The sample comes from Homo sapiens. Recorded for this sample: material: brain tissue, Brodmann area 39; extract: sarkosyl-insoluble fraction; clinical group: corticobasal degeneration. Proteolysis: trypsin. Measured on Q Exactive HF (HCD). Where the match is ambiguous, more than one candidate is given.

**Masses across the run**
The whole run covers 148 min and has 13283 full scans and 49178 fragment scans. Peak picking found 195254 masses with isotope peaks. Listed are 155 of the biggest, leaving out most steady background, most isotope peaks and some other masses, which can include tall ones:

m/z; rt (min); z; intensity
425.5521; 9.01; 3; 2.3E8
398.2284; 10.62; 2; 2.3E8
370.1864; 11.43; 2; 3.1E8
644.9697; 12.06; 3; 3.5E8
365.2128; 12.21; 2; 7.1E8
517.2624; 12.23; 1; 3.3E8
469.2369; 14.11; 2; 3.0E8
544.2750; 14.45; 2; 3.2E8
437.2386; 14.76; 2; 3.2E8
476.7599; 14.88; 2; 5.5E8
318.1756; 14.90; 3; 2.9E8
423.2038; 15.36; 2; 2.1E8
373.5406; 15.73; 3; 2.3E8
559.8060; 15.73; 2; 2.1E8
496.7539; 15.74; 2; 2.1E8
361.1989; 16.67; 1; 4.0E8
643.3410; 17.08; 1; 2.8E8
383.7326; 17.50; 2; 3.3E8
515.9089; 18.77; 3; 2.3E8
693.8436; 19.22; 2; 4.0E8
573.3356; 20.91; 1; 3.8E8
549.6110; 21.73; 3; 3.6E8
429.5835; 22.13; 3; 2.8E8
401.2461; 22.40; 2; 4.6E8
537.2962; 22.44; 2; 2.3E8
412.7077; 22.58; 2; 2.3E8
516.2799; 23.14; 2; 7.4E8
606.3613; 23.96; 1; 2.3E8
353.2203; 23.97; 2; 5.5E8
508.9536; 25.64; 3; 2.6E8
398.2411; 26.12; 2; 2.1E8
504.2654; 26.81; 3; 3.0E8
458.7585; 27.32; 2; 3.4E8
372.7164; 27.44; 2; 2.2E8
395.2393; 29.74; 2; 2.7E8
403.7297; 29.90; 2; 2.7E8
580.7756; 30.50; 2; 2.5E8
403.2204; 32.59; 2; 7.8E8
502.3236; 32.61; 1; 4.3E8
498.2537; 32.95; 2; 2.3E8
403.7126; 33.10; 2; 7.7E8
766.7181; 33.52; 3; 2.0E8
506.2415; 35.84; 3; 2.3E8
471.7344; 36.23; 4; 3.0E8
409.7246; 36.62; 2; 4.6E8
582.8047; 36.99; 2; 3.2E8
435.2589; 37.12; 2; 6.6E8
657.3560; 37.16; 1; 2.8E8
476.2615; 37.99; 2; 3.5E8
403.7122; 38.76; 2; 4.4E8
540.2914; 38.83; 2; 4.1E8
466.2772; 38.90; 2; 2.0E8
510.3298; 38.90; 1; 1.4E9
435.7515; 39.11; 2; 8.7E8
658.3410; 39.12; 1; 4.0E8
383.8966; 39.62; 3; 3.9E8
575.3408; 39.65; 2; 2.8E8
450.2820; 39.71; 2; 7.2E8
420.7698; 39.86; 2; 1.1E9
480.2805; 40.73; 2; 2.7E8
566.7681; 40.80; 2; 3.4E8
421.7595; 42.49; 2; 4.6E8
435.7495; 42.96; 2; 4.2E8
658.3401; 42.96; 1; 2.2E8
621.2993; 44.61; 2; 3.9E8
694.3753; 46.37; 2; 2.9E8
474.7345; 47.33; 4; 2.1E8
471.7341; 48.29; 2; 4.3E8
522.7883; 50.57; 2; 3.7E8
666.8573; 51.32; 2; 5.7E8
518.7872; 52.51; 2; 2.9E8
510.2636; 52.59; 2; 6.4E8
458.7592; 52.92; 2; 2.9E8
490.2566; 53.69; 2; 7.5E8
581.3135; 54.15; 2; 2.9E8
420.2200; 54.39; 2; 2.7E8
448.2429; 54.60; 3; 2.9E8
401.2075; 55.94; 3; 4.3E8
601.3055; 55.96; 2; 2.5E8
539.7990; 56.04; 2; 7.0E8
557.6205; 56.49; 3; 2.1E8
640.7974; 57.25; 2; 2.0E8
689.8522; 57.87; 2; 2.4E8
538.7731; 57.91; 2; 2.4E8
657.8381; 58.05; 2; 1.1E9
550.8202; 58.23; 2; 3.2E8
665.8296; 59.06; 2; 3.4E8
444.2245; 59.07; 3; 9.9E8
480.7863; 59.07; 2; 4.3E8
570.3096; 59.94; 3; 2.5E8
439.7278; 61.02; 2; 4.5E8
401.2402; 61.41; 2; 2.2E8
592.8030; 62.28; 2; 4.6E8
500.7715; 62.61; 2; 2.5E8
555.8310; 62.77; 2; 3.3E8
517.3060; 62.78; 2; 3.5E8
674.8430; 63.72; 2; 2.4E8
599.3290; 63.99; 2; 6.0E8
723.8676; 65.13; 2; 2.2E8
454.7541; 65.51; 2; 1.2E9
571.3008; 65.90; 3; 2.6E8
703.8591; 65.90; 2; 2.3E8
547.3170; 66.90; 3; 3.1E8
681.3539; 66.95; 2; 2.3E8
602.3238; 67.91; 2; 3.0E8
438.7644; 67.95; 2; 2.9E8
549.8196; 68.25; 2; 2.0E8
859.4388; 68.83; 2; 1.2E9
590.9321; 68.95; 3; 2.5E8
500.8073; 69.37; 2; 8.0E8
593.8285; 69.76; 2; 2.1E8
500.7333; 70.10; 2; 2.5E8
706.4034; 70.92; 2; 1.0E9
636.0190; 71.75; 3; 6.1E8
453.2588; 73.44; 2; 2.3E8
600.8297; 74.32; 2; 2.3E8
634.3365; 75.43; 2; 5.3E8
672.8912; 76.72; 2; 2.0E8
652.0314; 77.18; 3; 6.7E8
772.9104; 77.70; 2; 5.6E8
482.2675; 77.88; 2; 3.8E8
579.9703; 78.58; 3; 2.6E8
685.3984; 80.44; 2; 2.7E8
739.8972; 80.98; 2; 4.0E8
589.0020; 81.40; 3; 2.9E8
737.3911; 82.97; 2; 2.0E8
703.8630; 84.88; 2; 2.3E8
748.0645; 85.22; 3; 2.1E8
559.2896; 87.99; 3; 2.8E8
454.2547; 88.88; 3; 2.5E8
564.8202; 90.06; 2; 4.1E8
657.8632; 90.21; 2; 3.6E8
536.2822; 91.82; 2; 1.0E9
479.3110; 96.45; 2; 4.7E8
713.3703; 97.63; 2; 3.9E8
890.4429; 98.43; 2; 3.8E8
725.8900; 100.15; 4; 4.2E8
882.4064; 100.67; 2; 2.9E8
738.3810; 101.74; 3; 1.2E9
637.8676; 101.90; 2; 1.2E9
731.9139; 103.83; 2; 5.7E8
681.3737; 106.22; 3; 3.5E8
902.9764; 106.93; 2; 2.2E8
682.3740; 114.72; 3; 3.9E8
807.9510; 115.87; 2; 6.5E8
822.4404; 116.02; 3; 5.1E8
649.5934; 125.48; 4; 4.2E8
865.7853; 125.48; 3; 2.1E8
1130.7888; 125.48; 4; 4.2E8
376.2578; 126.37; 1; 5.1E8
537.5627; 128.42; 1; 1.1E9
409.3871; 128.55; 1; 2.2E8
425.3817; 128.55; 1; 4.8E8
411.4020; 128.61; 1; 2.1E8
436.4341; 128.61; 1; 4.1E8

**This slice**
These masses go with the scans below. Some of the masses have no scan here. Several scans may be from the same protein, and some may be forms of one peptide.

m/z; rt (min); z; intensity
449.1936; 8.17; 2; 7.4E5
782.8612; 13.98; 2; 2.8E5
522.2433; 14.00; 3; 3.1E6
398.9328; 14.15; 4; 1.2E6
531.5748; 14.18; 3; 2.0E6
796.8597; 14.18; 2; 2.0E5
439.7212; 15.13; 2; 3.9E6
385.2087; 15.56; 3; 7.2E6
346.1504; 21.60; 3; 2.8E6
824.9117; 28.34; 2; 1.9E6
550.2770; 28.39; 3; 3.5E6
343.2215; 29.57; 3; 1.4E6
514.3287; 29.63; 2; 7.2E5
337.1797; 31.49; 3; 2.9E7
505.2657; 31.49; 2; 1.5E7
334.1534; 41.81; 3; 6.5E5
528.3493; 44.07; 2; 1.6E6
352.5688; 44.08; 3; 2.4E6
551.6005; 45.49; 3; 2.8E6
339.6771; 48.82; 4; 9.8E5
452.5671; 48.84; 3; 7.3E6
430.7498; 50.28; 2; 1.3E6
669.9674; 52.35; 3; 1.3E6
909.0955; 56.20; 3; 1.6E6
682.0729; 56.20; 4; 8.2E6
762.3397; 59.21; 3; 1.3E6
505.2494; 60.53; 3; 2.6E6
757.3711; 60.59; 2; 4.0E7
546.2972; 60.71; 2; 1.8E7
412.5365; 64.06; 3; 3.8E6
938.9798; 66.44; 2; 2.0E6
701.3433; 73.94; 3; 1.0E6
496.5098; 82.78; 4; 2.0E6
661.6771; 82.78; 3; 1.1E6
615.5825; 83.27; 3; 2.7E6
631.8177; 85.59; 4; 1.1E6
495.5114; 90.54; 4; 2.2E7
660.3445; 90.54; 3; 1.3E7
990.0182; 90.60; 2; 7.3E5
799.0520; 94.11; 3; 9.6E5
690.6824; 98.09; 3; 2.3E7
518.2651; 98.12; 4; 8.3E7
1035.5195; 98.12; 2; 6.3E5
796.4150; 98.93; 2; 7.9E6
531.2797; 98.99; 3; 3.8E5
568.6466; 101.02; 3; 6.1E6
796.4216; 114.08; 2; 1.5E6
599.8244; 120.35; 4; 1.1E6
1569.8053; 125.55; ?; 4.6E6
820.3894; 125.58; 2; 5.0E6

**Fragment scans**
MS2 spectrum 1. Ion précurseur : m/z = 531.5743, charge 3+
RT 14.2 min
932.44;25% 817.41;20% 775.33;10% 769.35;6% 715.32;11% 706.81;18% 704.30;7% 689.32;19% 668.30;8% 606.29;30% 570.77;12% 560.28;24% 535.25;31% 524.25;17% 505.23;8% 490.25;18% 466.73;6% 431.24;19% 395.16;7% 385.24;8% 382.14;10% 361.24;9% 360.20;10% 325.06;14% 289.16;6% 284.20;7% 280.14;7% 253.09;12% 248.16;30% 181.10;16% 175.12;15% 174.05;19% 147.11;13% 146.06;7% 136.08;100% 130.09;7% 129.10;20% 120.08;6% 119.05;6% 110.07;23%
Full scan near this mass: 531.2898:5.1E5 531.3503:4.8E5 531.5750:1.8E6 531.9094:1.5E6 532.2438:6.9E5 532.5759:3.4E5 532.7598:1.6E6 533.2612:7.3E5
Ions assigned:
  175.12 y1 +R
  289.16 y2 +N
  360.20 y3 +A
  431.24 y4 +A
  560.28 y5 +E
  689.32 y6 +E
  817.41 y7 +K
  932.44 y8 +D
  466.73 y8^2+
  535.25 y9^2+ +H
  570.77 y10^2+ +A
  606.29 y11^2+ +A
  715.32 y12^2+ +W(+31.99)
  382.14 b2 +YW(+31.99)
  706.81 y12-NH3^2+
  253.09 int HD
  280.14 int AAH
  395.16 int AAHD
  110.07 H immonium
  136.08 Y immonium
Best candidate: YW(+31.99)AAHDKEEAANR - high, 90%

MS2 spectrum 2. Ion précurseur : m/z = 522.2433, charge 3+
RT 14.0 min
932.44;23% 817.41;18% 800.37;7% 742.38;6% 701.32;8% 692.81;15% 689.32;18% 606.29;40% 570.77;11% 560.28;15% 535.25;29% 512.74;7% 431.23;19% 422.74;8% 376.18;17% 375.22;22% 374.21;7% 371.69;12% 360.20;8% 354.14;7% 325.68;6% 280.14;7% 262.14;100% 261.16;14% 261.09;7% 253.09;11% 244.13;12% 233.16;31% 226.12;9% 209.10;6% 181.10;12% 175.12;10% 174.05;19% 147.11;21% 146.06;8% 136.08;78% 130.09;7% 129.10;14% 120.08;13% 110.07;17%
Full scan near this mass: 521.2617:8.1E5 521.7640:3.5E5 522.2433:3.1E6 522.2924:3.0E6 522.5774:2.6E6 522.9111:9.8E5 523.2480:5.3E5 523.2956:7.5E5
Relative to scan 1, this peptide measures about 27.99 Da lighter. Recurring here: scan 1's y4, y5, y6, y7, y8, y9^2+, y10^2+ and y11^2+. Shifted by that mass, divided by the ion's charge: that scan's b2 to 354.14, y12^2+ to 701.32.
Ions assigned:
  175.12 y1 +R
  360.20 y3 +AN
  431.23 y4 +A
  560.28 y5 +E
  689.32 y6 +E
  817.41 y7 +K
  932.44 y8 +D
  535.25 y9^2+ +H
  570.77 y10^2+ +A
  606.29 y11^2+ +A
  701.32 y12^2+ +W(+3.99)
  354.14 b2 +YW(+3.99)
  692.81 y12-NH3^2+
  244.13 int DK
  253.09 int HD
  280.14 int AAH
  110.07 H immonium
  136.08 Y immonium
Best candidate: YW(+3.99)AAHDKEEAANR - high, 90%

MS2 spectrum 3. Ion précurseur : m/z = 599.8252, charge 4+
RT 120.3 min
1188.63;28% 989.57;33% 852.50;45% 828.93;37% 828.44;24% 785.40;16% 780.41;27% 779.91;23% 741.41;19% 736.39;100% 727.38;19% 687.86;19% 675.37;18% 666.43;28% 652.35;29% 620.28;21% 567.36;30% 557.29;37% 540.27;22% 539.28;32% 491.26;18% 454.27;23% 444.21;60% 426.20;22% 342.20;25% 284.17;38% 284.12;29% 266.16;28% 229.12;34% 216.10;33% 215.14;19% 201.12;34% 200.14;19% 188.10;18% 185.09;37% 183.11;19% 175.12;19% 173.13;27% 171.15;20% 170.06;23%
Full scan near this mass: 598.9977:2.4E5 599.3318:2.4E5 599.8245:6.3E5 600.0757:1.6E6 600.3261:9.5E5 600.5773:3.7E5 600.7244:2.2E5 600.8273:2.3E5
Ions assigned:
  284.17 y2 +HK
  454.27 y4 +GL
  567.36 y5 +L
  666.43 y6 +V
  852.50 y7 +W
  989.57 y8 +H
  687.86 y12^2+
  736.39 y13^2+ +P
  491.26 y13^3+
  779.91 y14^2+ +S
  828.44 y15^2+ +P
  216.10 b2 +NT
  444.21 b4 +LD
  557.29 b5 +L
  741.41 b7 +IA
  266.16 y2-H2O
  727.38 y13-H2O^2+
  426.20 b4-H2O
  539.28 b5-H2O
  188.10 a2
  185.09 int PS
  201.12 int LD-CO
  215.14 int TL
  229.12 int LD
  284.12 int PAD
  342.20 int LDL
  620.28 int PADAQH
  780.41 y14^2+ M+1
  828.93 y15^2+ M+1
Best candidate: NTLDLIAPSPADAQHWVLGLHK - very high, 99%

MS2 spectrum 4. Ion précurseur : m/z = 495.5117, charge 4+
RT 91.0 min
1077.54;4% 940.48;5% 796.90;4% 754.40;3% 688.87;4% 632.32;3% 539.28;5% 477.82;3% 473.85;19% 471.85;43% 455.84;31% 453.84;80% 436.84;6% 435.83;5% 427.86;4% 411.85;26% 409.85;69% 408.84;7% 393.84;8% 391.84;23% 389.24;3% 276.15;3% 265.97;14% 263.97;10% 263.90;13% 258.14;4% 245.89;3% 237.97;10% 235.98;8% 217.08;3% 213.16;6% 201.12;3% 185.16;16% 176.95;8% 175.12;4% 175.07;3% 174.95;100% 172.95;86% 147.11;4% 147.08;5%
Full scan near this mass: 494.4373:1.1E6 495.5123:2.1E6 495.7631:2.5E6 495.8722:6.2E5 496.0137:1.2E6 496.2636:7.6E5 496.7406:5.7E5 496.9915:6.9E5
Ions assigned:
  147.11 y1 +K
  276.15 y2 +E
  389.24 y3 +L
  754.40 y6 +EHV
  940.48 y7 +W
  1077.54 y8 +H
  539.28 y8^2+
  632.32 y10^2+ +SV
  688.87 y11^2+ +I
  796.90 y13^2+ +SE
  213.16 b2 +VL
  258.14 y2-H2O
  185.16 a2
Best candidate: VLSSSEISVHWEHVLEK - high, 90%

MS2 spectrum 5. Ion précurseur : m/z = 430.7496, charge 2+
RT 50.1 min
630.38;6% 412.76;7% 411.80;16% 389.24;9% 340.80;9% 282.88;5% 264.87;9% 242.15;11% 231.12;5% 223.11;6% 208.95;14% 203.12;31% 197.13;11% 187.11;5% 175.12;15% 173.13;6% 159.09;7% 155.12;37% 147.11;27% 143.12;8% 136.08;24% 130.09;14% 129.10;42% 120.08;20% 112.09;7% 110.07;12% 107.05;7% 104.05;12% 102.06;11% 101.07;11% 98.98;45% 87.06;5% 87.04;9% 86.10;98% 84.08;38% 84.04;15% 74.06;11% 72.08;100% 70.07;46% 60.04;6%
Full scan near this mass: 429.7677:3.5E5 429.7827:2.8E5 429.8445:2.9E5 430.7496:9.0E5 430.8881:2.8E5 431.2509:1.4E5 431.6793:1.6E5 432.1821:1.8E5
Ions assigned:
  147.11 y1 +K
  389.24 y3 +LE
  630.38 y5 +LQ
  231.12 b2 +VM
  129.10 y1-H2O
  130.09 y1-NH3
  203.12 a2
  72.08 V immonium
  84.04 E-H2O immonium
  84.08 K-NH3 immonium
  86.10 L/I immonium
  101.07 Q immonium
  102.06 E immonium
  104.05 M immonium
Best candidate: VMLQLEK - moderate, 75%

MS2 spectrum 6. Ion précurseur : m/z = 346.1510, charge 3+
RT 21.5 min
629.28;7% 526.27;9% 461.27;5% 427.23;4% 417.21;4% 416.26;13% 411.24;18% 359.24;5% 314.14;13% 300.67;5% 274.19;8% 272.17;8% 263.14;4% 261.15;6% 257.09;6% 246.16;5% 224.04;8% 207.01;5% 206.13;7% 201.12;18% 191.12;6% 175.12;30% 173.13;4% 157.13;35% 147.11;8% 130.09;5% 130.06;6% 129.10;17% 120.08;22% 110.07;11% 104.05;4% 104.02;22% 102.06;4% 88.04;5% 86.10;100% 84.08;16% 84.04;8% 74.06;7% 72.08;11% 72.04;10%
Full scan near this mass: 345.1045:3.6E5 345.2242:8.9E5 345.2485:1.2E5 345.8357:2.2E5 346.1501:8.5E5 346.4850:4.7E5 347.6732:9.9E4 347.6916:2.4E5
Ions assigned: no ion series assigned
Best candidate: not identified

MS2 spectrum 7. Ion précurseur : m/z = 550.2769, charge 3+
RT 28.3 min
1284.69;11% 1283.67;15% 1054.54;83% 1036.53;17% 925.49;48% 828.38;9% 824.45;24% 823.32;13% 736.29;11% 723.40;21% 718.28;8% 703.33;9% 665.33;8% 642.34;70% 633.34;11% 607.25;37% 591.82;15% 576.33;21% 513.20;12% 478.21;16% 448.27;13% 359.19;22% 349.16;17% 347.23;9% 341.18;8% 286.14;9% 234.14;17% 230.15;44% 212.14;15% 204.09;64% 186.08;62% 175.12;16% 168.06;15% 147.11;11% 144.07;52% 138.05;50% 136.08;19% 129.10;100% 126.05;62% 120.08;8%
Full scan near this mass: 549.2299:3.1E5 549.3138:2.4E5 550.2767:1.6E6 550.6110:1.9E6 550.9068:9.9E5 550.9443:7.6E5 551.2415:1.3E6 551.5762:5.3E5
Ions assigned:
  147.11 y1 +K
  234.14 y2 +S
  347.23 y3 +L
  448.27 y4 +T
  576.33 y6 +GA
  723.40 y7 +F
  824.45 y8 +T
  925.49 y9 +T
  1054.54 y10 +E
  591.82 y11^2+ +K
  230.15 b2 +TK
  359.19 b3 +E
  129.10 y1-H2O
  1036.53 y10-H2O
  212.14 b2-H2O
  341.18 b3-H2O
  138.05 HexNAc fragment oxonium
  144.07 HexNAc fragment oxonium
  168.06 HexNAc-2H2O oxonium
  186.08 HexNAc-H2O oxonium
  204.09 HexNAc oxonium
  642.34 Y0^2+
  1283.67 Y0
  120.08 F immonium
Best candidate: TKETTFGATLSK + O-linked sugar of composition HexNAc1Hex1 (+365.132 Da) (site open) - high, 90%

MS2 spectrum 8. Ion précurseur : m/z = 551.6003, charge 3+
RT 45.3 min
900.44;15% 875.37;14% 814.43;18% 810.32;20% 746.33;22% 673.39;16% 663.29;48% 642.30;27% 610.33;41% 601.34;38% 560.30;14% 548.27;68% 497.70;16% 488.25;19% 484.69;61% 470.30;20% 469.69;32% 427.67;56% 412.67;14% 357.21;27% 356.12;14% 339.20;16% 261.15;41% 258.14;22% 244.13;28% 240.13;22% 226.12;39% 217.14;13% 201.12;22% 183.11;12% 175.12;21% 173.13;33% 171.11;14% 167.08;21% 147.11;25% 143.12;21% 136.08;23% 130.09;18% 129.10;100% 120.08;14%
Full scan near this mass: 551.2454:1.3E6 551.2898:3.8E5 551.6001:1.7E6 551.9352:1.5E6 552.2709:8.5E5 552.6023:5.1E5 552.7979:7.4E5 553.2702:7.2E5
Ions assigned:
  147.11 y1 +K
  261.15 y2 +N
  548.27 y5 +GTE
  663.29 y6 +D
  810.32 y7 +M(+15.99)
  357.21 b3 +IDK
  470.30 b4 +L
  601.34 b5 +M
  129.10 y1-H2O
  130.09 y1-NH3
  244.13 y2-NH3
  746.33 y7-CH4SO
  875.37 y8-CH4SO
  339.20 b3-H2O
  201.12 a2
  488.25 int DKLM
Best candidate: IDKLMIEM(+15.99)DGTENK - very high, 99%

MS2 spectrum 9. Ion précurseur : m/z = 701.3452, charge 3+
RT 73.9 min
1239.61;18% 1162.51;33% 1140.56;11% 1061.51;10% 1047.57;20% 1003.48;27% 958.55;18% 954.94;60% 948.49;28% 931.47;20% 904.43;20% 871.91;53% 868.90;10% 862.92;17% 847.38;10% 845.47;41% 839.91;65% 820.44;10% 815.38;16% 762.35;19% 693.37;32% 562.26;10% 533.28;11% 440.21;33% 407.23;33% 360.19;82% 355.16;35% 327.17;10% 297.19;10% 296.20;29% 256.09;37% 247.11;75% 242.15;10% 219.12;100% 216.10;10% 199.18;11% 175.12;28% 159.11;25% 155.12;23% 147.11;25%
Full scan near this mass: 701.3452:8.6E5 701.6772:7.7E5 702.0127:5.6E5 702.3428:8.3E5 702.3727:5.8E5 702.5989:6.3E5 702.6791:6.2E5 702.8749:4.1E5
Ions assigned:
  147.11 y1 +K
  407.23 y3 +PY
  871.91 y15^2+
  247.11 b2 +M(+15.99)V
  360.19 b3 +I
  1140.56 y9-CH4SO
  1239.61 y10-CH4SO
  839.91 y15-CH4SO^2+
  296.20 b3-CH4SO
  219.12 a2
  440.21 int PGGID
Best candidate: M(+15.99)VIPGGIDVHTHFQM(+15.99)PYK - low, 60%

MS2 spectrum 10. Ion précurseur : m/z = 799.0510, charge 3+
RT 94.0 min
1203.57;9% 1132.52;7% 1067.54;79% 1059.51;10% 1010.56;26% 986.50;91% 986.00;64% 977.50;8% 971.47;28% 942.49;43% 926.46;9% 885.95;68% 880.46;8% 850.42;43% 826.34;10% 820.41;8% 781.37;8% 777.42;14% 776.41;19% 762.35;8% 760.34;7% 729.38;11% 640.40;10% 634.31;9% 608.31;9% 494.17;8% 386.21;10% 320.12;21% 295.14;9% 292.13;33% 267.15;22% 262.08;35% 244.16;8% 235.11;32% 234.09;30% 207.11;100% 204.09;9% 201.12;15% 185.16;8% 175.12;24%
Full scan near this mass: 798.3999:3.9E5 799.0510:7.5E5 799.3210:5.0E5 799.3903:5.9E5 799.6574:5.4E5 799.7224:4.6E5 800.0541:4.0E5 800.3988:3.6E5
Ions assigned:
  175.12 y1 +R
  386.21 y3 +PN
  776.41 y6 +FSR
  608.31 y10^2+
  729.38 y12^2+ +LE
  850.42 y14^2+ +NQ
  885.95 y15^2+ +A
  942.49 y16^2+ +L
  986.00 y17^2+ +S
  1067.54 y18^2+ +Y
  262.08 b2 +SC(+71.04)
  971.47 y8-NH3
  977.50 y17-NH3^2+
  494.17 b4-H2O
  234.09 a2
  201.12 int SL
  207.11 int FS-CO
  235.11 int FS
  986.50 y17^2+ M+1
Best candidate: SC(+71.04)YSLANQLELNPDFSRPNR - very high, 99%

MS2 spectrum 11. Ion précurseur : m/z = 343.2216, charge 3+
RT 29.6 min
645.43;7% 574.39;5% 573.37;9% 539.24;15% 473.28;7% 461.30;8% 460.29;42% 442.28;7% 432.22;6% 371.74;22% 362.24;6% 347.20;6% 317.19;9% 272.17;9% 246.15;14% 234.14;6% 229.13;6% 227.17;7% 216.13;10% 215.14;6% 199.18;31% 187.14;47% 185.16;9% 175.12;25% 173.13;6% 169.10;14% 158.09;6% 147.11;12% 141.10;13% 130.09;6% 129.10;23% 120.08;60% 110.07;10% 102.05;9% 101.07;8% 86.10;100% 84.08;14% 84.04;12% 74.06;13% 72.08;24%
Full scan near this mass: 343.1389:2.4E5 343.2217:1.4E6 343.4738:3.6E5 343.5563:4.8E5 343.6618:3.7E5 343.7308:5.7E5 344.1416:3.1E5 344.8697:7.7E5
Ions assigned:
  147.11 y1 +K
  74.06 y1^2+
  362.24 y3 +SK
  574.39 y5 +LV
  645.43 y6 +A
  371.74 y7^2+ +P
  215.14 b2 +TI
  129.10 y1-H2O
  130.09 y1-NH3
  187.14 a2
  72.08 V immonium
  84.08 K-NH3 immonium
  86.10 L/I immonium
Best candidate: TIAPALVSKK - high, 95%

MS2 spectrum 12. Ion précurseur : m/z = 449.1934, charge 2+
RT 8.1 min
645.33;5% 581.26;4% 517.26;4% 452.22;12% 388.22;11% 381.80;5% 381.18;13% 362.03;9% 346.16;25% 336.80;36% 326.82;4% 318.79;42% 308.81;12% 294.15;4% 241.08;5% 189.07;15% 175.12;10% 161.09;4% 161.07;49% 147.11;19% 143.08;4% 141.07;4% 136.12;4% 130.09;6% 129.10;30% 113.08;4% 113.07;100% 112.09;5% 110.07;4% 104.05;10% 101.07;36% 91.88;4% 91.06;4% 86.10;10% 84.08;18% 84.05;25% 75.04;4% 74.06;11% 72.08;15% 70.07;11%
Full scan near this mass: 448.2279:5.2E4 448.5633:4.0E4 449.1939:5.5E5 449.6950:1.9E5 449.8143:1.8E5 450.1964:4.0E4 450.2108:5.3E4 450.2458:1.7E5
Ions assigned:
  147.11 y1 +K
  294.15 y2 +M(+15.99)
  381.18 y3 +S
  452.22 y4 +A
  581.26 y5 +E
  189.07 b2 +GM
  129.10 y1-H2O
  130.09 y1-NH3
  388.22 y4-CH4SO
  517.26 y5-CH4SO
  645.33 y6-CH4SO
  346.16 y6-H2O^2+
  161.07 a2
  84.05 E-H2O immonium
  84.08 K-NH3 immonium
  101.07 Q immonium
  104.05 M immonium
Best candidate: GMQEASM(+15.99)K - very high, 99%

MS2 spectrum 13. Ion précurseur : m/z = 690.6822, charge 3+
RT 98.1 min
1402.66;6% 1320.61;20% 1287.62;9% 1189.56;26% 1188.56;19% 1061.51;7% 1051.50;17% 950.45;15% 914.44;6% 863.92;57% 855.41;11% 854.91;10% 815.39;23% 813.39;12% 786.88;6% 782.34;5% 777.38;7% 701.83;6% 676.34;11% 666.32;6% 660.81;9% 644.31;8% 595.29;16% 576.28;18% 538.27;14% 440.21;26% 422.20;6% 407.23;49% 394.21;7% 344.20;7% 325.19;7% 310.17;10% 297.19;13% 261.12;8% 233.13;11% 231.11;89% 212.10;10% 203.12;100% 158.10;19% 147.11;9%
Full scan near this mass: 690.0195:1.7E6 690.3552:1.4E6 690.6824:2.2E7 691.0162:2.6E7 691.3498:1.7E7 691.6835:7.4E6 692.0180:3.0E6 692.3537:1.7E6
Ions assigned:
  147.11 y1 +K
  310.17 y2 +Y
  407.23 y3 +P
  538.27 y4 +M
  666.32 y5 +Q
  813.39 y6 +F
  950.45 y7 +H
  1051.50 y8 +T
  1188.56 y9 +H
  1287.62 y10 +V
  644.31 y10^2+
  1402.66 y11 +D
  701.83 y11^2+
  786.88 y13^2+ +GI
  815.39 y14^2+ +G
  863.92 y15^2+ +P
  576.28 y15^3+
  231.11 b2 +MV
  344.20 b3 +I
  261.12 y4-NH3^2+
  854.91 y15-H2O^2+
  203.12 a2
  212.10 int PGG
  325.19 int IPGG
  440.21 int PGGID
  855.41 y15-H2O^2+ M+1
  1189.56 y9 M+1
Best candidate: MVIPGGIDVHTHFQMPYK - very high, 99%

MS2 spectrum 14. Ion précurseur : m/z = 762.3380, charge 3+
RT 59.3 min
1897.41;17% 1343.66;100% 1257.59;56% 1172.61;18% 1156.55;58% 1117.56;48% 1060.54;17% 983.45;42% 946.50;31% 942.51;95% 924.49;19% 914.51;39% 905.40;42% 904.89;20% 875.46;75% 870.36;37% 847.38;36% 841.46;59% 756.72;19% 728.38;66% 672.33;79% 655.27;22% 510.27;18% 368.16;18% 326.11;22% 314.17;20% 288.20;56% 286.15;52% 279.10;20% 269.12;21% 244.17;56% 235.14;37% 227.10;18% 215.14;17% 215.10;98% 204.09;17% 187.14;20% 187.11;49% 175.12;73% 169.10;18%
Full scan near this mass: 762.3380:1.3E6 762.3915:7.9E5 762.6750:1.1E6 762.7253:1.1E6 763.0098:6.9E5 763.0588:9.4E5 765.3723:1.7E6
Ions assigned:
  244.17 y2 +PK
  187.11 y3^2+ +E
  510.27 y4 +H
  1156.55 y10
  1257.59 y11 +T
  847.38 y15^2+
  904.89 y16^2+ +D
  215.10 b2 +VD
  314.17 b3 +V
  905.40 y16^2+ M+1
Best candidate: VDVYDEGSYTCSVQTQHEPK - high, 90%

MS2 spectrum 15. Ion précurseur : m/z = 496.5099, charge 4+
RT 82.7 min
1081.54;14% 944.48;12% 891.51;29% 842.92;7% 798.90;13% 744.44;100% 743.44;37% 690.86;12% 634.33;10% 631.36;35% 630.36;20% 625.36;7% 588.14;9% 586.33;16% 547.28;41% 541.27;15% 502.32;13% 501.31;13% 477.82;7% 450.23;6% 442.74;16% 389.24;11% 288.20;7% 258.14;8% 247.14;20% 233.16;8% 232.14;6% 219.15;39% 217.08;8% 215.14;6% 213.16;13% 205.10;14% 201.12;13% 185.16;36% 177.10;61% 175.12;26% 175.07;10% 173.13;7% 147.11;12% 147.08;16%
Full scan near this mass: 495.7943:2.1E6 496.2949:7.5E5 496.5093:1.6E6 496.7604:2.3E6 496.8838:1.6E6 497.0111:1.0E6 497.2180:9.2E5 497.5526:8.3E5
Relative to scan 4, this peptide measures about 3.99 Da heavier. Recurring here: scan 4's b2, y1 and y3. Shifted by that mass, divided by the ion's charge: that scan's y7 to 944.48, y8 to 1081.54, y8^2+ to 541.27, y10^2+ to 634.33, y11^2+ to 690.86.
Ions assigned:
  147.11 y1 +K
  389.24 y3 +LE
  625.36 y5 +HV
  944.48 y7 +W(+3.99)E
  1081.54 y8 +H
  541.27 y8^2+
  634.33 y10^2+ +SV
  690.86 y11^2+ +I
  798.90 y13^2+ +SE
  213.16 b2 +VL
  258.14 y2-H2O
  185.16 a2
Best candidate: VLSSSEISVHW(+3.99)EHVLEK - high, 85%

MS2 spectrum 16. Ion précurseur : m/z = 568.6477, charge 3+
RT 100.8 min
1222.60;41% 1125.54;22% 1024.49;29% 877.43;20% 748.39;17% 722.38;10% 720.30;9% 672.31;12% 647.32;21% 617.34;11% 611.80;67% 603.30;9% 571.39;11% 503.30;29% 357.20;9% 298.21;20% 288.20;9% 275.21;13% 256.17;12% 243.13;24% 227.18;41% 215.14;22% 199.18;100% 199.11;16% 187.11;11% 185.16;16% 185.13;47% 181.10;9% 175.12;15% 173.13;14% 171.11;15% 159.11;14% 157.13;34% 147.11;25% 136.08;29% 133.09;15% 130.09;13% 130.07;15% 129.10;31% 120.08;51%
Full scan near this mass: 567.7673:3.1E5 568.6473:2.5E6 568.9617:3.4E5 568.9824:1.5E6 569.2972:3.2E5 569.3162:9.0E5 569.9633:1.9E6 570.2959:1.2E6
Ions assigned:
  147.11 y1 +K
  275.21 y2 +K
  503.30 y4 +PM
  617.34 y5 +N
  748.39 y6 +M
  877.43 y7 +E
  1024.49 y8 +F
  1125.54 y9 +T
  1222.60 y10 +P
  611.80 y10^2+
  647.32 y11^2+ +A
  227.18 b2 +IL
  298.21 b3 +A
  129.10 y1-H2O
  130.09 y1-NH3
  199.18 a2
  157.13 int LA-CO
  171.11 int PT-CO
  181.10 int PT-H2O
  185.13 int LA
  199.11 int PT
  256.17 int ALA
  357.20 int PMK
  720.30 int PTFEMN
  120.08 F immonium
Best candidate: ILALAPTFEMNPMKK - very high, 99%

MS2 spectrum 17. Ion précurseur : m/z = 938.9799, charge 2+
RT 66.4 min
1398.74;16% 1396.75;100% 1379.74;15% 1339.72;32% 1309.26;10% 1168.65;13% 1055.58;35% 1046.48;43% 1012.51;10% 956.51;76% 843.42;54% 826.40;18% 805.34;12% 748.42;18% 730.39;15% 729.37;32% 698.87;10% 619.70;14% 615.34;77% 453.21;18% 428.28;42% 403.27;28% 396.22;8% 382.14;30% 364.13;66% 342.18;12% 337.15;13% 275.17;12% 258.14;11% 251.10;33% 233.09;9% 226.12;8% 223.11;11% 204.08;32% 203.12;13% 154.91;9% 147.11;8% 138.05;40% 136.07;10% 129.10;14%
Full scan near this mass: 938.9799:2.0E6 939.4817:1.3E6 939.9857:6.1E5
Ions assigned:
  147.11 y1 +K
  275.17 y2 +Q
  403.27 y3 +K
  615.34 y5 +PD
  729.37 y6 +N
  843.42 y7 +N
  956.51 y8 +I
  1055.58 y9 +V
  1168.65 y10 +L
  1339.72 y12 +GN
  1396.75 y13 +G
  698.87 y13^2+
  748.42 y14^2+ +V
  251.10 b2 +YS
  382.14 b3 +M
  129.10 y1-H2O
  258.14 y2-NH3
  826.40 y7-NH3
  1379.74 y13-NH3
  233.09 b2-H2O
  364.13 b3-H2O
  805.34 b8-NH3
  223.11 a2
  342.18 int INN
  136.07 Y immonium
Best candidate: YSMVGGNLVINNPDKQK - very high, 99%

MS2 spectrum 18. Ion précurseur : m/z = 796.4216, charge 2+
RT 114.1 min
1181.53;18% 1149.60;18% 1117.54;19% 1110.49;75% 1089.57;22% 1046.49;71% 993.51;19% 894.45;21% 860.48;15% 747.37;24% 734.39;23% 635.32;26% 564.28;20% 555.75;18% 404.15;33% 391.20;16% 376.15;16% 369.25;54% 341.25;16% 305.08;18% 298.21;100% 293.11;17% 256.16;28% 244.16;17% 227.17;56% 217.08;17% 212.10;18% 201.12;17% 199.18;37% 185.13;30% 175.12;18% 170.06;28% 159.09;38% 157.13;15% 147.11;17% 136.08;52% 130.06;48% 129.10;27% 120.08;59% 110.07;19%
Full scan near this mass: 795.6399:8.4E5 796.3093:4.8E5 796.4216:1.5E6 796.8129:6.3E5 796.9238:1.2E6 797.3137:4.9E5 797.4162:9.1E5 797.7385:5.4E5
Compared with scan 16, this peptide measures about 112.09 Da lighter. The peaks in common include scan 16's b2, b3 and y1. Moved by the same mass, divided by the ion's charge: that scan's y4 to 391.20 (y3 here), y10 to 1110.49 (y9 here), y10^2+ to 555.75 (y9^2+ here).
Ions assigned:
  147.11 y1 +K
  391.20 y3 +PM(+15.99)
  1110.49 y9
  555.75 y9^2+
  1181.53 y10 +A
  227.17 b2 +IL
  298.21 b3 +A
  129.10 y1-H2O
  1046.49 y9-CH4SO
  1117.54 y10-CH4SO
  199.18 a2
  256.16 int ALA
  369.25 int LALA
  120.08 F immonium
Best candidate: ILALAPTFEMNPM(+15.99)K - high, 85%

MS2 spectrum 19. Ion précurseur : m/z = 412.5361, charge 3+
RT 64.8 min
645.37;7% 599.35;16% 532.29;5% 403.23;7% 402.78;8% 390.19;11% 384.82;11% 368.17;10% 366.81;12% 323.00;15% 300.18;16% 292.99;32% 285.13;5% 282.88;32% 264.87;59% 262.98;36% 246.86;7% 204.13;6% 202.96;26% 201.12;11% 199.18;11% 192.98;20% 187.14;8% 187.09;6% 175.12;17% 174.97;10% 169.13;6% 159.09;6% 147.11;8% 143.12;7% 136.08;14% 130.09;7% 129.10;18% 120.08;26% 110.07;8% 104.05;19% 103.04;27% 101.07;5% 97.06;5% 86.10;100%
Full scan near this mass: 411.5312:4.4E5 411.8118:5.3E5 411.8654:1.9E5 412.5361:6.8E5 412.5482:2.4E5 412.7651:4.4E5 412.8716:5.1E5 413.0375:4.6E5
Ions assigned:
  175.12 y1 +R
  390.19 y6^2+
  201.12 a2
  86.10 L/I immonium
Best candidate: EVLDSETLC(+71.04)R - low, 60%

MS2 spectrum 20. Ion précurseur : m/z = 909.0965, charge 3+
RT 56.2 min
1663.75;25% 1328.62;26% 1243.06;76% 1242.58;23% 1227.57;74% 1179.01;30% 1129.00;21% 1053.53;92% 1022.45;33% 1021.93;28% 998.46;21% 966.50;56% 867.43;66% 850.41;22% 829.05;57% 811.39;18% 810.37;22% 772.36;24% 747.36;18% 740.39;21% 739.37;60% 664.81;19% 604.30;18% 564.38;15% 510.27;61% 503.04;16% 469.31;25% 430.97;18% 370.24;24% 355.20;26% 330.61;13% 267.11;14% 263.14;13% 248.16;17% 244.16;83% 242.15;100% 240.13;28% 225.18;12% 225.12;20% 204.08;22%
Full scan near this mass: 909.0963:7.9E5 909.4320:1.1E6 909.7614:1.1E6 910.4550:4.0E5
Ions assigned:
  244.16 y2 +PK
  510.27 y4 +HE
  739.37 y6 +TQ
  867.43 y7 +Q
  966.50 y8 +V
  1053.53 y9 +S
  1227.57 y10 +C(+71.04)
  1328.62 y11 +T
  664.81 y11^2+
  1021.93 y17^2+
  242.15 b2 +IQ
  370.24 b3 +K
  469.31 b4 +V
  355.20 y3-H2O
  850.41 y7-NH3
  225.12 b2-NH3
  263.14 int VY
  267.11 int HE
Best candidate: IQKVDVYDEGSYTC(+71.04)SVQTQHEPK - very high, 99%

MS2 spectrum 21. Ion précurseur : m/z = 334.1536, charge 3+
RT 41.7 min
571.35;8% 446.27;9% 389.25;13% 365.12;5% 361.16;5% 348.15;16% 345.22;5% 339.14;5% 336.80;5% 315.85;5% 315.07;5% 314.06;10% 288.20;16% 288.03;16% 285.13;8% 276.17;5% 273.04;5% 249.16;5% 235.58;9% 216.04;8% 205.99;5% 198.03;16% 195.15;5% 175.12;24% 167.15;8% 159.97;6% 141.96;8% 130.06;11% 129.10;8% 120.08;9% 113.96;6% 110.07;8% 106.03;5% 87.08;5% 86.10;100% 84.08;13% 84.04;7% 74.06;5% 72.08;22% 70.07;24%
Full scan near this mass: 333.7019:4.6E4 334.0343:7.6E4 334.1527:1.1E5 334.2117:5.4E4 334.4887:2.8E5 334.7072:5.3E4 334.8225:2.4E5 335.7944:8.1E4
Ions assigned: no ion series assigned
Best candidate: not identified

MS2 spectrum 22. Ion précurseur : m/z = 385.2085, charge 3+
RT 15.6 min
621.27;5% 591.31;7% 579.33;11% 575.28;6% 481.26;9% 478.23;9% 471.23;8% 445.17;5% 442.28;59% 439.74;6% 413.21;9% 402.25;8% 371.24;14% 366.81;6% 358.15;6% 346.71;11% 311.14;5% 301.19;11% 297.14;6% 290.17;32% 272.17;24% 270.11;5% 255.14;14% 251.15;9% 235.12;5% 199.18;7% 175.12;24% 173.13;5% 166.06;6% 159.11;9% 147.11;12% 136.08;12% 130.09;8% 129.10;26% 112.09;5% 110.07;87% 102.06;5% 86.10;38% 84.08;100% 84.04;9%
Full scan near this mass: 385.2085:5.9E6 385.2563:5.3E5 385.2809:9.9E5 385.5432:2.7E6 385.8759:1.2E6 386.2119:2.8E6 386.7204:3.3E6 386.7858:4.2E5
Ions assigned:
  175.12 y1 +R
  272.17 y2 +P
  371.24 y3 +V
  442.28 y4 +A
  579.33 y5 +H
  290.17 y5^2+
  346.71 y6^2+ +L
  439.74 y8^2+ +AD
  575.28 b5
  255.14 y2-NH3
  445.17 b4-NH3
  251.15 int LH
  84.08 K-NH3 immonium
  86.10 L/I immonium
  110.07 H immonium
  112.09 R-NH3 immonium
Best candidate: KM(+15.99)ADLHAVPR - very high, 99%

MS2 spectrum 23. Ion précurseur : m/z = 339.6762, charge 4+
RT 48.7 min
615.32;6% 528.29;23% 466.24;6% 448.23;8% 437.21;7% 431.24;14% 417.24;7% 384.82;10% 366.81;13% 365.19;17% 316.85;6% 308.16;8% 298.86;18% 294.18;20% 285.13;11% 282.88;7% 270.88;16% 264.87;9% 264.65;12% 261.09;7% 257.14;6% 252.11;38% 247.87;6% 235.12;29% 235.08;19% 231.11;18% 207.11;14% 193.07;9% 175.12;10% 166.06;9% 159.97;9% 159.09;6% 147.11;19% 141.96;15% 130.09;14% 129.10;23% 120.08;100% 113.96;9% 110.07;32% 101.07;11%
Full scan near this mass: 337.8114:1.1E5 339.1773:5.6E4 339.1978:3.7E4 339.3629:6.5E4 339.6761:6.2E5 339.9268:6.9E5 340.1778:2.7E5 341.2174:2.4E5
Ions assigned:
  147.11 y1 +K
  294.18 y2 +F
  431.24 y3 +H
  528.29 y4 +P
  264.65 y4^2+
  615.32 y5 +S
  308.16 y5^2+
  252.11 b2 +NH
  365.19 b3 +L
  466.24 b4 +T
  129.10 y1-H2O
  130.09 y1-NH3
  437.21 y7-NH3^2+
  235.08 b2-NH3
  448.23 b4-H2O
  235.12 int PH
  257.14 int HF-CO
  285.13 int HF
  101.07 Q immonium
  110.07 H immonium
  120.08 F immonium
Best candidate: NHLTQFSPHFK - very high, 99%

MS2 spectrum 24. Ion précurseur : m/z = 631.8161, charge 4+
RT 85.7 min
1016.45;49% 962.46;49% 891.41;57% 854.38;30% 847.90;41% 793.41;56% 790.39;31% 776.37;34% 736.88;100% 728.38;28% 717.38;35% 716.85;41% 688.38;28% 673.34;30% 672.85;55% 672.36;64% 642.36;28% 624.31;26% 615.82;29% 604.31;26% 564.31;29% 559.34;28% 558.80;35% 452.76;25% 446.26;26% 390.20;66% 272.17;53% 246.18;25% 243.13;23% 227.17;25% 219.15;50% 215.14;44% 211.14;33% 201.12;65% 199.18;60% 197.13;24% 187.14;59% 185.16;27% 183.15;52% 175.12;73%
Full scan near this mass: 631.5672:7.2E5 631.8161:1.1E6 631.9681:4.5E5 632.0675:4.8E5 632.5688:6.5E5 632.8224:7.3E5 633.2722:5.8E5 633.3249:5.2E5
Ions assigned:
  452.76 y7^2+
  558.80 y9^2+ +PD
  615.82 y10^2+ +N
  672.36 y11^2+ +L
  736.88 y12^2+ +E
Best candidate: SC(+71.04)YSLANQLELNPDFSRPNRK via the M+1 peak - high, 85%

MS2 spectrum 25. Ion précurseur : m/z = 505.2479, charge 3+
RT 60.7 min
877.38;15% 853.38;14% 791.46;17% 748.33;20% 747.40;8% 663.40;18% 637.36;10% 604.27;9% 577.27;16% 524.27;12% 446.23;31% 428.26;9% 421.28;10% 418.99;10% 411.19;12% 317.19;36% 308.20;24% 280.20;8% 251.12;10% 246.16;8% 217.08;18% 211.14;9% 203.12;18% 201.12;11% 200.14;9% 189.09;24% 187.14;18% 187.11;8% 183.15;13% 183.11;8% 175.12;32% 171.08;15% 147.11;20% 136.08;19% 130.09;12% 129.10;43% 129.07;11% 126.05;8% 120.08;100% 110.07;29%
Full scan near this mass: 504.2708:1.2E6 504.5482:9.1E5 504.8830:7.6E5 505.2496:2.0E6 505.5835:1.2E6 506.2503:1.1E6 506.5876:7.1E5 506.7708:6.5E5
Ions assigned:
  175.12 y1 +R
  246.16 y2 +A
  317.19 y3 +A
  446.23 y4 +E
  577.27 y5 +M
  748.33 y7 +GN
  877.38 y8 +E
  217.08 b2 +TD
  411.19 b4 +PP
  524.27 b5 +I
  637.36 b6 +I
  189.09 a2
  308.20 int PPI
  421.28 int PPII
Best candidate: TDPPIIEGNMEAAR - very high, 99%

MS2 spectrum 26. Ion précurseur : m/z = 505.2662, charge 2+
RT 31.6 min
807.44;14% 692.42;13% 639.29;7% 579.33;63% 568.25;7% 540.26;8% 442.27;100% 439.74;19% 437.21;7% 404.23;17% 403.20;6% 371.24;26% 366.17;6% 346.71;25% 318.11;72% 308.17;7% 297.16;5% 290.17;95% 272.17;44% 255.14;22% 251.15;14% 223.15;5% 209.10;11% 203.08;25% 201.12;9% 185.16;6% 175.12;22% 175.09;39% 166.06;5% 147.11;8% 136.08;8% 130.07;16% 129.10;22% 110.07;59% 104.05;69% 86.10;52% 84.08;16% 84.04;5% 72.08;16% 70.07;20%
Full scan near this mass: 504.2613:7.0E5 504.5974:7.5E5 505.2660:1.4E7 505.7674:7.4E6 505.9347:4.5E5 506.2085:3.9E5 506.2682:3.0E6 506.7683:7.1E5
Compared with scan 22, this peptide measures about 144.09 Da lighter. Recurring here: scan 22's y1, y2, y3, y4, y5, y5^2+, y6^2+ and y8^2+.
Ions assigned:
  175.12 y1 +R
  272.17 y2 +P
  371.24 y3 +V
  442.27 y4 +A
  579.33 y5 +H
  290.17 y5^2+
  692.42 y6 +L
  346.71 y6^2+
  807.44 y7 +D
  404.23 y7^2+
  439.74 y8^2+ +A
  203.08 b2 +MA
  318.11 b3 +D
  568.25 b5 +LH
  639.29 b6 +A
  255.14 y2-NH3
  175.09 a2
  540.26 a5
  209.10 int HA
  223.15 int LH-CO
  251.15 int LH
  308.17 int HAV
  366.17 int DLH
  437.21 int ADLH
  70.07 P immonium
  72.08 V immonium
  86.10 L/I immonium
  104.05 M immonium
  110.07 H immonium
Best candidate: MADLHAVPR - very high, 99%

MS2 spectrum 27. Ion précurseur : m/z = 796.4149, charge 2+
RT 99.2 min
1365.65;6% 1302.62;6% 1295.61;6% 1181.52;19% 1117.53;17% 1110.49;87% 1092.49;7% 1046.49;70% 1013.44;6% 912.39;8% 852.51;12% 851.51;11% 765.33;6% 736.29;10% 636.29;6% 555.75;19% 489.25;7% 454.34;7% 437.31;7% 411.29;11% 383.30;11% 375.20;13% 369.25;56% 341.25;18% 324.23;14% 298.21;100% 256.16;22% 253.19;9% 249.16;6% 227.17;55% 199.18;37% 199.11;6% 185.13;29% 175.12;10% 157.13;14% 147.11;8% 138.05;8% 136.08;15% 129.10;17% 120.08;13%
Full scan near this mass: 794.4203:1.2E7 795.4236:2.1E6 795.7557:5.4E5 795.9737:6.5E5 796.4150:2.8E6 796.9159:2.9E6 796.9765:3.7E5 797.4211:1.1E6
The same precursor as scan 18, but 15 min earlier. A modification may sit on another residue here, which would move the fragments between the two sites. Recurring here: scan 18's b2, b3, y1, y9, y9^2+ and y10.
Ions assigned:
  147.11 y1 +K
  375.20 y3 +PM
  489.25 y4 +N
  636.29 y5 +M(+15.99)
  765.33 y6 +E
  912.39 y7 +F
  1013.44 y8 +T
  1110.49 y9 +P
  555.75 y9^2+
  1181.52 y10 +A
  1365.65 y12 +AL
  227.17 b2 +IL
  298.21 b3 +A
  411.29 b4 +L
  129.10 y1-H2O
  1046.49 y9-CH4SO
  1092.49 y9-H2O
  1117.53 y10-CH4SO
  199.18 a2
  383.30 a4
  157.13 int LA-CO
  185.13 int LA
  199.11 int PT
  256.16 int ALA
  369.25 int LALA
  736.29 int PTFEM(+15.99)N
  120.08 F immonium
Best candidate: ILALAPTFEM(+15.99)NPMK - very high, 99%

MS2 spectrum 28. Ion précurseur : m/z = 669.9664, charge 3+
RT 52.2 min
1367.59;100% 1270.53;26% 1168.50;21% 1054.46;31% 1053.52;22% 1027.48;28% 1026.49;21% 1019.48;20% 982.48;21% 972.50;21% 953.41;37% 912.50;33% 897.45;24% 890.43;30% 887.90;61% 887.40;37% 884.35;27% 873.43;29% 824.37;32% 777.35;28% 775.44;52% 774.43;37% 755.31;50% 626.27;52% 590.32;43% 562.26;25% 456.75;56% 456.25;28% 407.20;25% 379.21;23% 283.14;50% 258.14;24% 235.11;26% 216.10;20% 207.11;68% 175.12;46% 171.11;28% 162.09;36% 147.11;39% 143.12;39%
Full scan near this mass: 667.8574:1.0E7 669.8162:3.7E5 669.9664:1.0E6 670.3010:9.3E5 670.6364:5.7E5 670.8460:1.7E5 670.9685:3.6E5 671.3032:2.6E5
Ions assigned:
  175.12 y1 +R
  626.27 y4 +NYC(+71.04)
  755.31 y5 +E
  884.35 y6 +E
  1054.46 y8 +GL
  1270.53 y10 +SE
  1367.59 y11 +P
  887.40 y15^2+
  235.11 b2 +FS
  207.11 a2
  407.20 int PATH
  887.90 y15^2+ M+1
Best candidate: FSPATHPSEGLEENYC(+71.04)R - very high, 99%
Apparently also in the isolation window: GISQEQMNEFR, 2+, precursor 669.81. Ions: b2 171.11, b3 258.14, y6 824.37, y7 953.41, y9 1168.50

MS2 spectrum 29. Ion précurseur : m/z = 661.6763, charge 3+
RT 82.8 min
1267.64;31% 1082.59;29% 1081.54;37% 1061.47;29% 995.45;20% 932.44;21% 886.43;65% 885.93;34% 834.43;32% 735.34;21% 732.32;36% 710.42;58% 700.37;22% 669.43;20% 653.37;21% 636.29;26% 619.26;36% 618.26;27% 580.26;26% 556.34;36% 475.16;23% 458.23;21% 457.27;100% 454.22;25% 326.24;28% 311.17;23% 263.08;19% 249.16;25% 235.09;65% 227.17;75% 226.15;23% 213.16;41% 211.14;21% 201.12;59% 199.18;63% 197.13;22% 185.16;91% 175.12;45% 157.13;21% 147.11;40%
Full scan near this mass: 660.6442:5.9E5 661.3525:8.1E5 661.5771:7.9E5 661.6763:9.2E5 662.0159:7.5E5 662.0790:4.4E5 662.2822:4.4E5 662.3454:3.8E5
Ions assigned:
  147.11 y1 +K
  1081.54 y8
  1267.64 y10 +SV
  885.93 y15^2+
  213.16 b2 +VL
  185.16 a2
  886.43 y15^2+ M+1
Best candidate: VLSSSEISVHW(+3.99)EHVLEK - very low, 35%

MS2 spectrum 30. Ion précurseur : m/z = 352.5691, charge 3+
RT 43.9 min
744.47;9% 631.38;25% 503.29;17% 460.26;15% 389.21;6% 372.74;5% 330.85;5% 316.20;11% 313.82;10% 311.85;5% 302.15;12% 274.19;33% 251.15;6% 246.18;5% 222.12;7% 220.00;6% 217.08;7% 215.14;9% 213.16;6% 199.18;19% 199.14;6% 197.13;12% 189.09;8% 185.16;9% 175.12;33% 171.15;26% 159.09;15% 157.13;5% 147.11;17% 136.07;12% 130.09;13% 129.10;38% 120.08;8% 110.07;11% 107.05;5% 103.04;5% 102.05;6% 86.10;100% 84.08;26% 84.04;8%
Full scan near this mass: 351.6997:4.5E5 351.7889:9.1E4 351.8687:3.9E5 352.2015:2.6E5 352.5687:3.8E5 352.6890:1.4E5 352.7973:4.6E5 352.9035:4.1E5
Ions assigned:
  175.12 y1 +R
  503.29 y4 +NTL
  631.38 y5 +K
  316.20 y5^2+
  744.47 y6 +I
  372.74 y6^2+
  199.14 b2 +VV
  171.15 a2
  185.16 int VL-CO
  197.13 int TL-H2O
  213.16 int VL
  215.14 int TL
  84.08 K-NH3 immonium
  86.10 L/I immonium
Best candidate: VVLIKNTLR - very high, 99%

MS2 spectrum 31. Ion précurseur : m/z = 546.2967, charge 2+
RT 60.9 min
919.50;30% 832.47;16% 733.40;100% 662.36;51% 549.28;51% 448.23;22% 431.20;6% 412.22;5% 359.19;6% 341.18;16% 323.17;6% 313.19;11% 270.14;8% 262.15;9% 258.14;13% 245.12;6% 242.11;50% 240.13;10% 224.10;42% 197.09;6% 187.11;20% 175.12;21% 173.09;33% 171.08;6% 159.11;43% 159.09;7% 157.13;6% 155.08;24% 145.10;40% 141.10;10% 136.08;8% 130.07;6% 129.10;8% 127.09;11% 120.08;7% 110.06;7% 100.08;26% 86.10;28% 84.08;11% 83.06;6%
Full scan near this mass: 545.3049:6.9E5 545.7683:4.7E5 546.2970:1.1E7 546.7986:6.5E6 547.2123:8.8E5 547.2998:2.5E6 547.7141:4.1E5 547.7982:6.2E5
Ions assigned:
  175.12 y1 +R
  262.15 y2 +S
  448.23 y3 +W
  549.28 y4 +T
  662.36 y5 +L
  733.40 y6 +A
  832.47 y7 +V
  919.50 y8 +S
  173.09 b2 +AT
  359.19 b4 +SV
  245.12 y2-NH3
  431.20 y3-NH3
  323.17 y5-NH3^2+
  155.08 b2-H2O
  242.11 b3-H2O
  341.18 b4-H2O
  412.22 b5-H2O
  145.10 a2
  159.11 int SV-CO
  187.11 int SV
  240.13 int SVA-H2O
  258.14 int SVA
  86.10 L/I immonium
  159.09 W immonium
Best candidate: ATSVALTWSR - very high, 99%

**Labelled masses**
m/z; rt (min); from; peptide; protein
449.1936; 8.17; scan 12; GMQEASM(+15.99)K; AMPH
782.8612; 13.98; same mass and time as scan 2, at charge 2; YW(+3.99)AAHDKEEAANR; CNTN1
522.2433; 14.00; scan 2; YW(+3.99)AAHDKEEAANR; CNTN1
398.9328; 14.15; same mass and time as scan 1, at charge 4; YW(+31.99)AAHDKEEAANR; CNTN1
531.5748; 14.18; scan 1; YW(+31.99)AAHDKEEAANR; CNTN1
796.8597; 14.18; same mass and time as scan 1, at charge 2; YW(+31.99)AAHDKEEAANR; CNTN1
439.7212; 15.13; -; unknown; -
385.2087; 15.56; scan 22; KM(+15.99)ADLHAVPR; DPYSL3
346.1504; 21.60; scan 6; unknown; -
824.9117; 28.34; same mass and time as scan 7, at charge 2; TKETTFGATLSK and O-linked sugar of composition HexNAc1Hex1 (+365.132 Da), position not fixed by the fragments; OMG
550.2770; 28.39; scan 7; TKETTFGATLSK + O-linked sugar of composition HexNAc1Hex1 (+365.132 Da) (site open); OMG
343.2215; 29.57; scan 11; TIAPALVSKK; ENO1
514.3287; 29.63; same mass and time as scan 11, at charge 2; TIAPALVSKK; ENO1
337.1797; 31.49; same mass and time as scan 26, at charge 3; MADLHAVPR; DPYSL3
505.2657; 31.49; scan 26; MADLHAVPR; DPYSL3
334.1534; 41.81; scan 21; unknown; -
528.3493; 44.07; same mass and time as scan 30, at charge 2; VVLIKNTLR; OMG
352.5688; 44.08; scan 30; VVLIKNTLR; OMG
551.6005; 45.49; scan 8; IDKLMIEM(+15.99)DGTENK; ENO1
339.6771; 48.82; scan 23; NHLTQFSPHFK; AGL
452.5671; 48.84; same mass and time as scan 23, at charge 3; NHLTQFSPHFK; AGL
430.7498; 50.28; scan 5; VMLQLEK (uncertain); INPP5A, if the peptide is right
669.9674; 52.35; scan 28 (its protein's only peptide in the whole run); FSPATHPSEGLEENYC(+71.04)R; PLG (rests on one peptide)
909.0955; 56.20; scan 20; IQKVDVYDEGSYTC(+71.04)SVQTQHEPK; LSAMP
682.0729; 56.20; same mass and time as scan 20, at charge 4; IQKVDVYDEGSYTC(+71.04)SVQTQHEPK; LSAMP
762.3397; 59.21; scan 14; VDVYDEGSYTCSVQTQHEPK; LSAMP
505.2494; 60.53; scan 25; TDPPIIEGNMEAAR; CNTN1
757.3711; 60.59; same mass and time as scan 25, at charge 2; TDPPIIEGNMEAAR; CNTN1
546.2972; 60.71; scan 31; ATSVALTWSR; CNTN1
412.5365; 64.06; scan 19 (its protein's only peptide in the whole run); EVLDSETLC(+71.04)R (uncertain); STK11, if the peptide is right (rests on one peptide)
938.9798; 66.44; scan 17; YSMVGGNLVINNPDKQK; CNTN1
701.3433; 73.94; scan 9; M(+15.99)VIPGGIDVHTHFQM(+15.99)PYK (uncertain); DPYSL3, if the peptide is right
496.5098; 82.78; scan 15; VLSSSEISVHW(+3.99)EHVLEK; CNTN1
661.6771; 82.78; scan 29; VLSSSEISVHW(+3.99)EHVLEK (only a guess); CNTN1, if the peptide is right
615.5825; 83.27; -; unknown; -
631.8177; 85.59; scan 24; SC(+71.04)YSLANQLELNPDFSRPNRK via the M+1 peak; AGL
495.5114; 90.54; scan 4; VLSSSEISVHWEHVLEK; CNTN1
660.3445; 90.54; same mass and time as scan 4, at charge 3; VLSSSEISVHWEHVLEK; CNTN1
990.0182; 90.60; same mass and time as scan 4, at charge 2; VLSSSEISVHWEHVLEK; CNTN1
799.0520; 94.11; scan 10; SC(+71.04)YSLANQLELNPDFSRPNR; AGL
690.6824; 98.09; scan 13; MVIPGGIDVHTHFQMPYK; DPYSL3
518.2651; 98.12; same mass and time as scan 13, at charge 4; MVIPGGIDVHTHFQMPYK; DPYSL3
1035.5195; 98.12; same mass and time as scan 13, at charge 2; MVIPGGIDVHTHFQMPYK; DPYSL3
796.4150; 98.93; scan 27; ILALAPTFEM(+15.99)NPMK; CNTN1
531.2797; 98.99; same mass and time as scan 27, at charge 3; ILALAPTFEM(+15.99)NPMK; CNTN1
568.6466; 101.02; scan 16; ILALAPTFEMNPMKK; CNTN1
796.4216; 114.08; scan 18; ILALAPTFEMNPM(+15.99)K; CNTN1
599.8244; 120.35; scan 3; NTLDLIAPSPADAQHWVLGLHK; PLCD1
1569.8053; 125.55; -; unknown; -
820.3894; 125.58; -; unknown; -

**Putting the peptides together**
- Scans 1, 2, 4, 15, 16, 17, 18, 25, 27 and 31: 7 peptides of Contactin-1 (CNTN1, Q12860). These scans cover residues 91-107, 408-422, 617-626, 654-667, 819-835 and 844-856 of its 1018 residues. Scan 29 may belong here too.
- Scans 7 and 30: 2 peptides of Oligodendrocyte-myelin glycoprotein (OMG, P23515). These scans cover residues 138-146 and 309-320 of its 440 residues.
- Scans 8 and 11: 2 peptides of Alpha-enolase (ENO1, P06733). These scans cover residues 72-81 and 90-103 of its 434 residues.
- Scans 10, 23 and 24: 3 peptides of Glycogen debranching enzyme (AGL, P35573). These scans cover residues 171-191 and 865-875 of its 1532 residues.
- Scans 13, 22 and 26: 3 peptides of Dihydropyrimidinase-related protein 3 (DPYSL3, Q14195). These scans cover residues 64-81 and 487-496 of its 570 residues. Scan 9 may belong here too.
- Scans 14 and 20: 2 peptides of Limbic system-associated membrane protein (LSAMP, Q13449). These scans cover residues 98-120 of its 338 residues.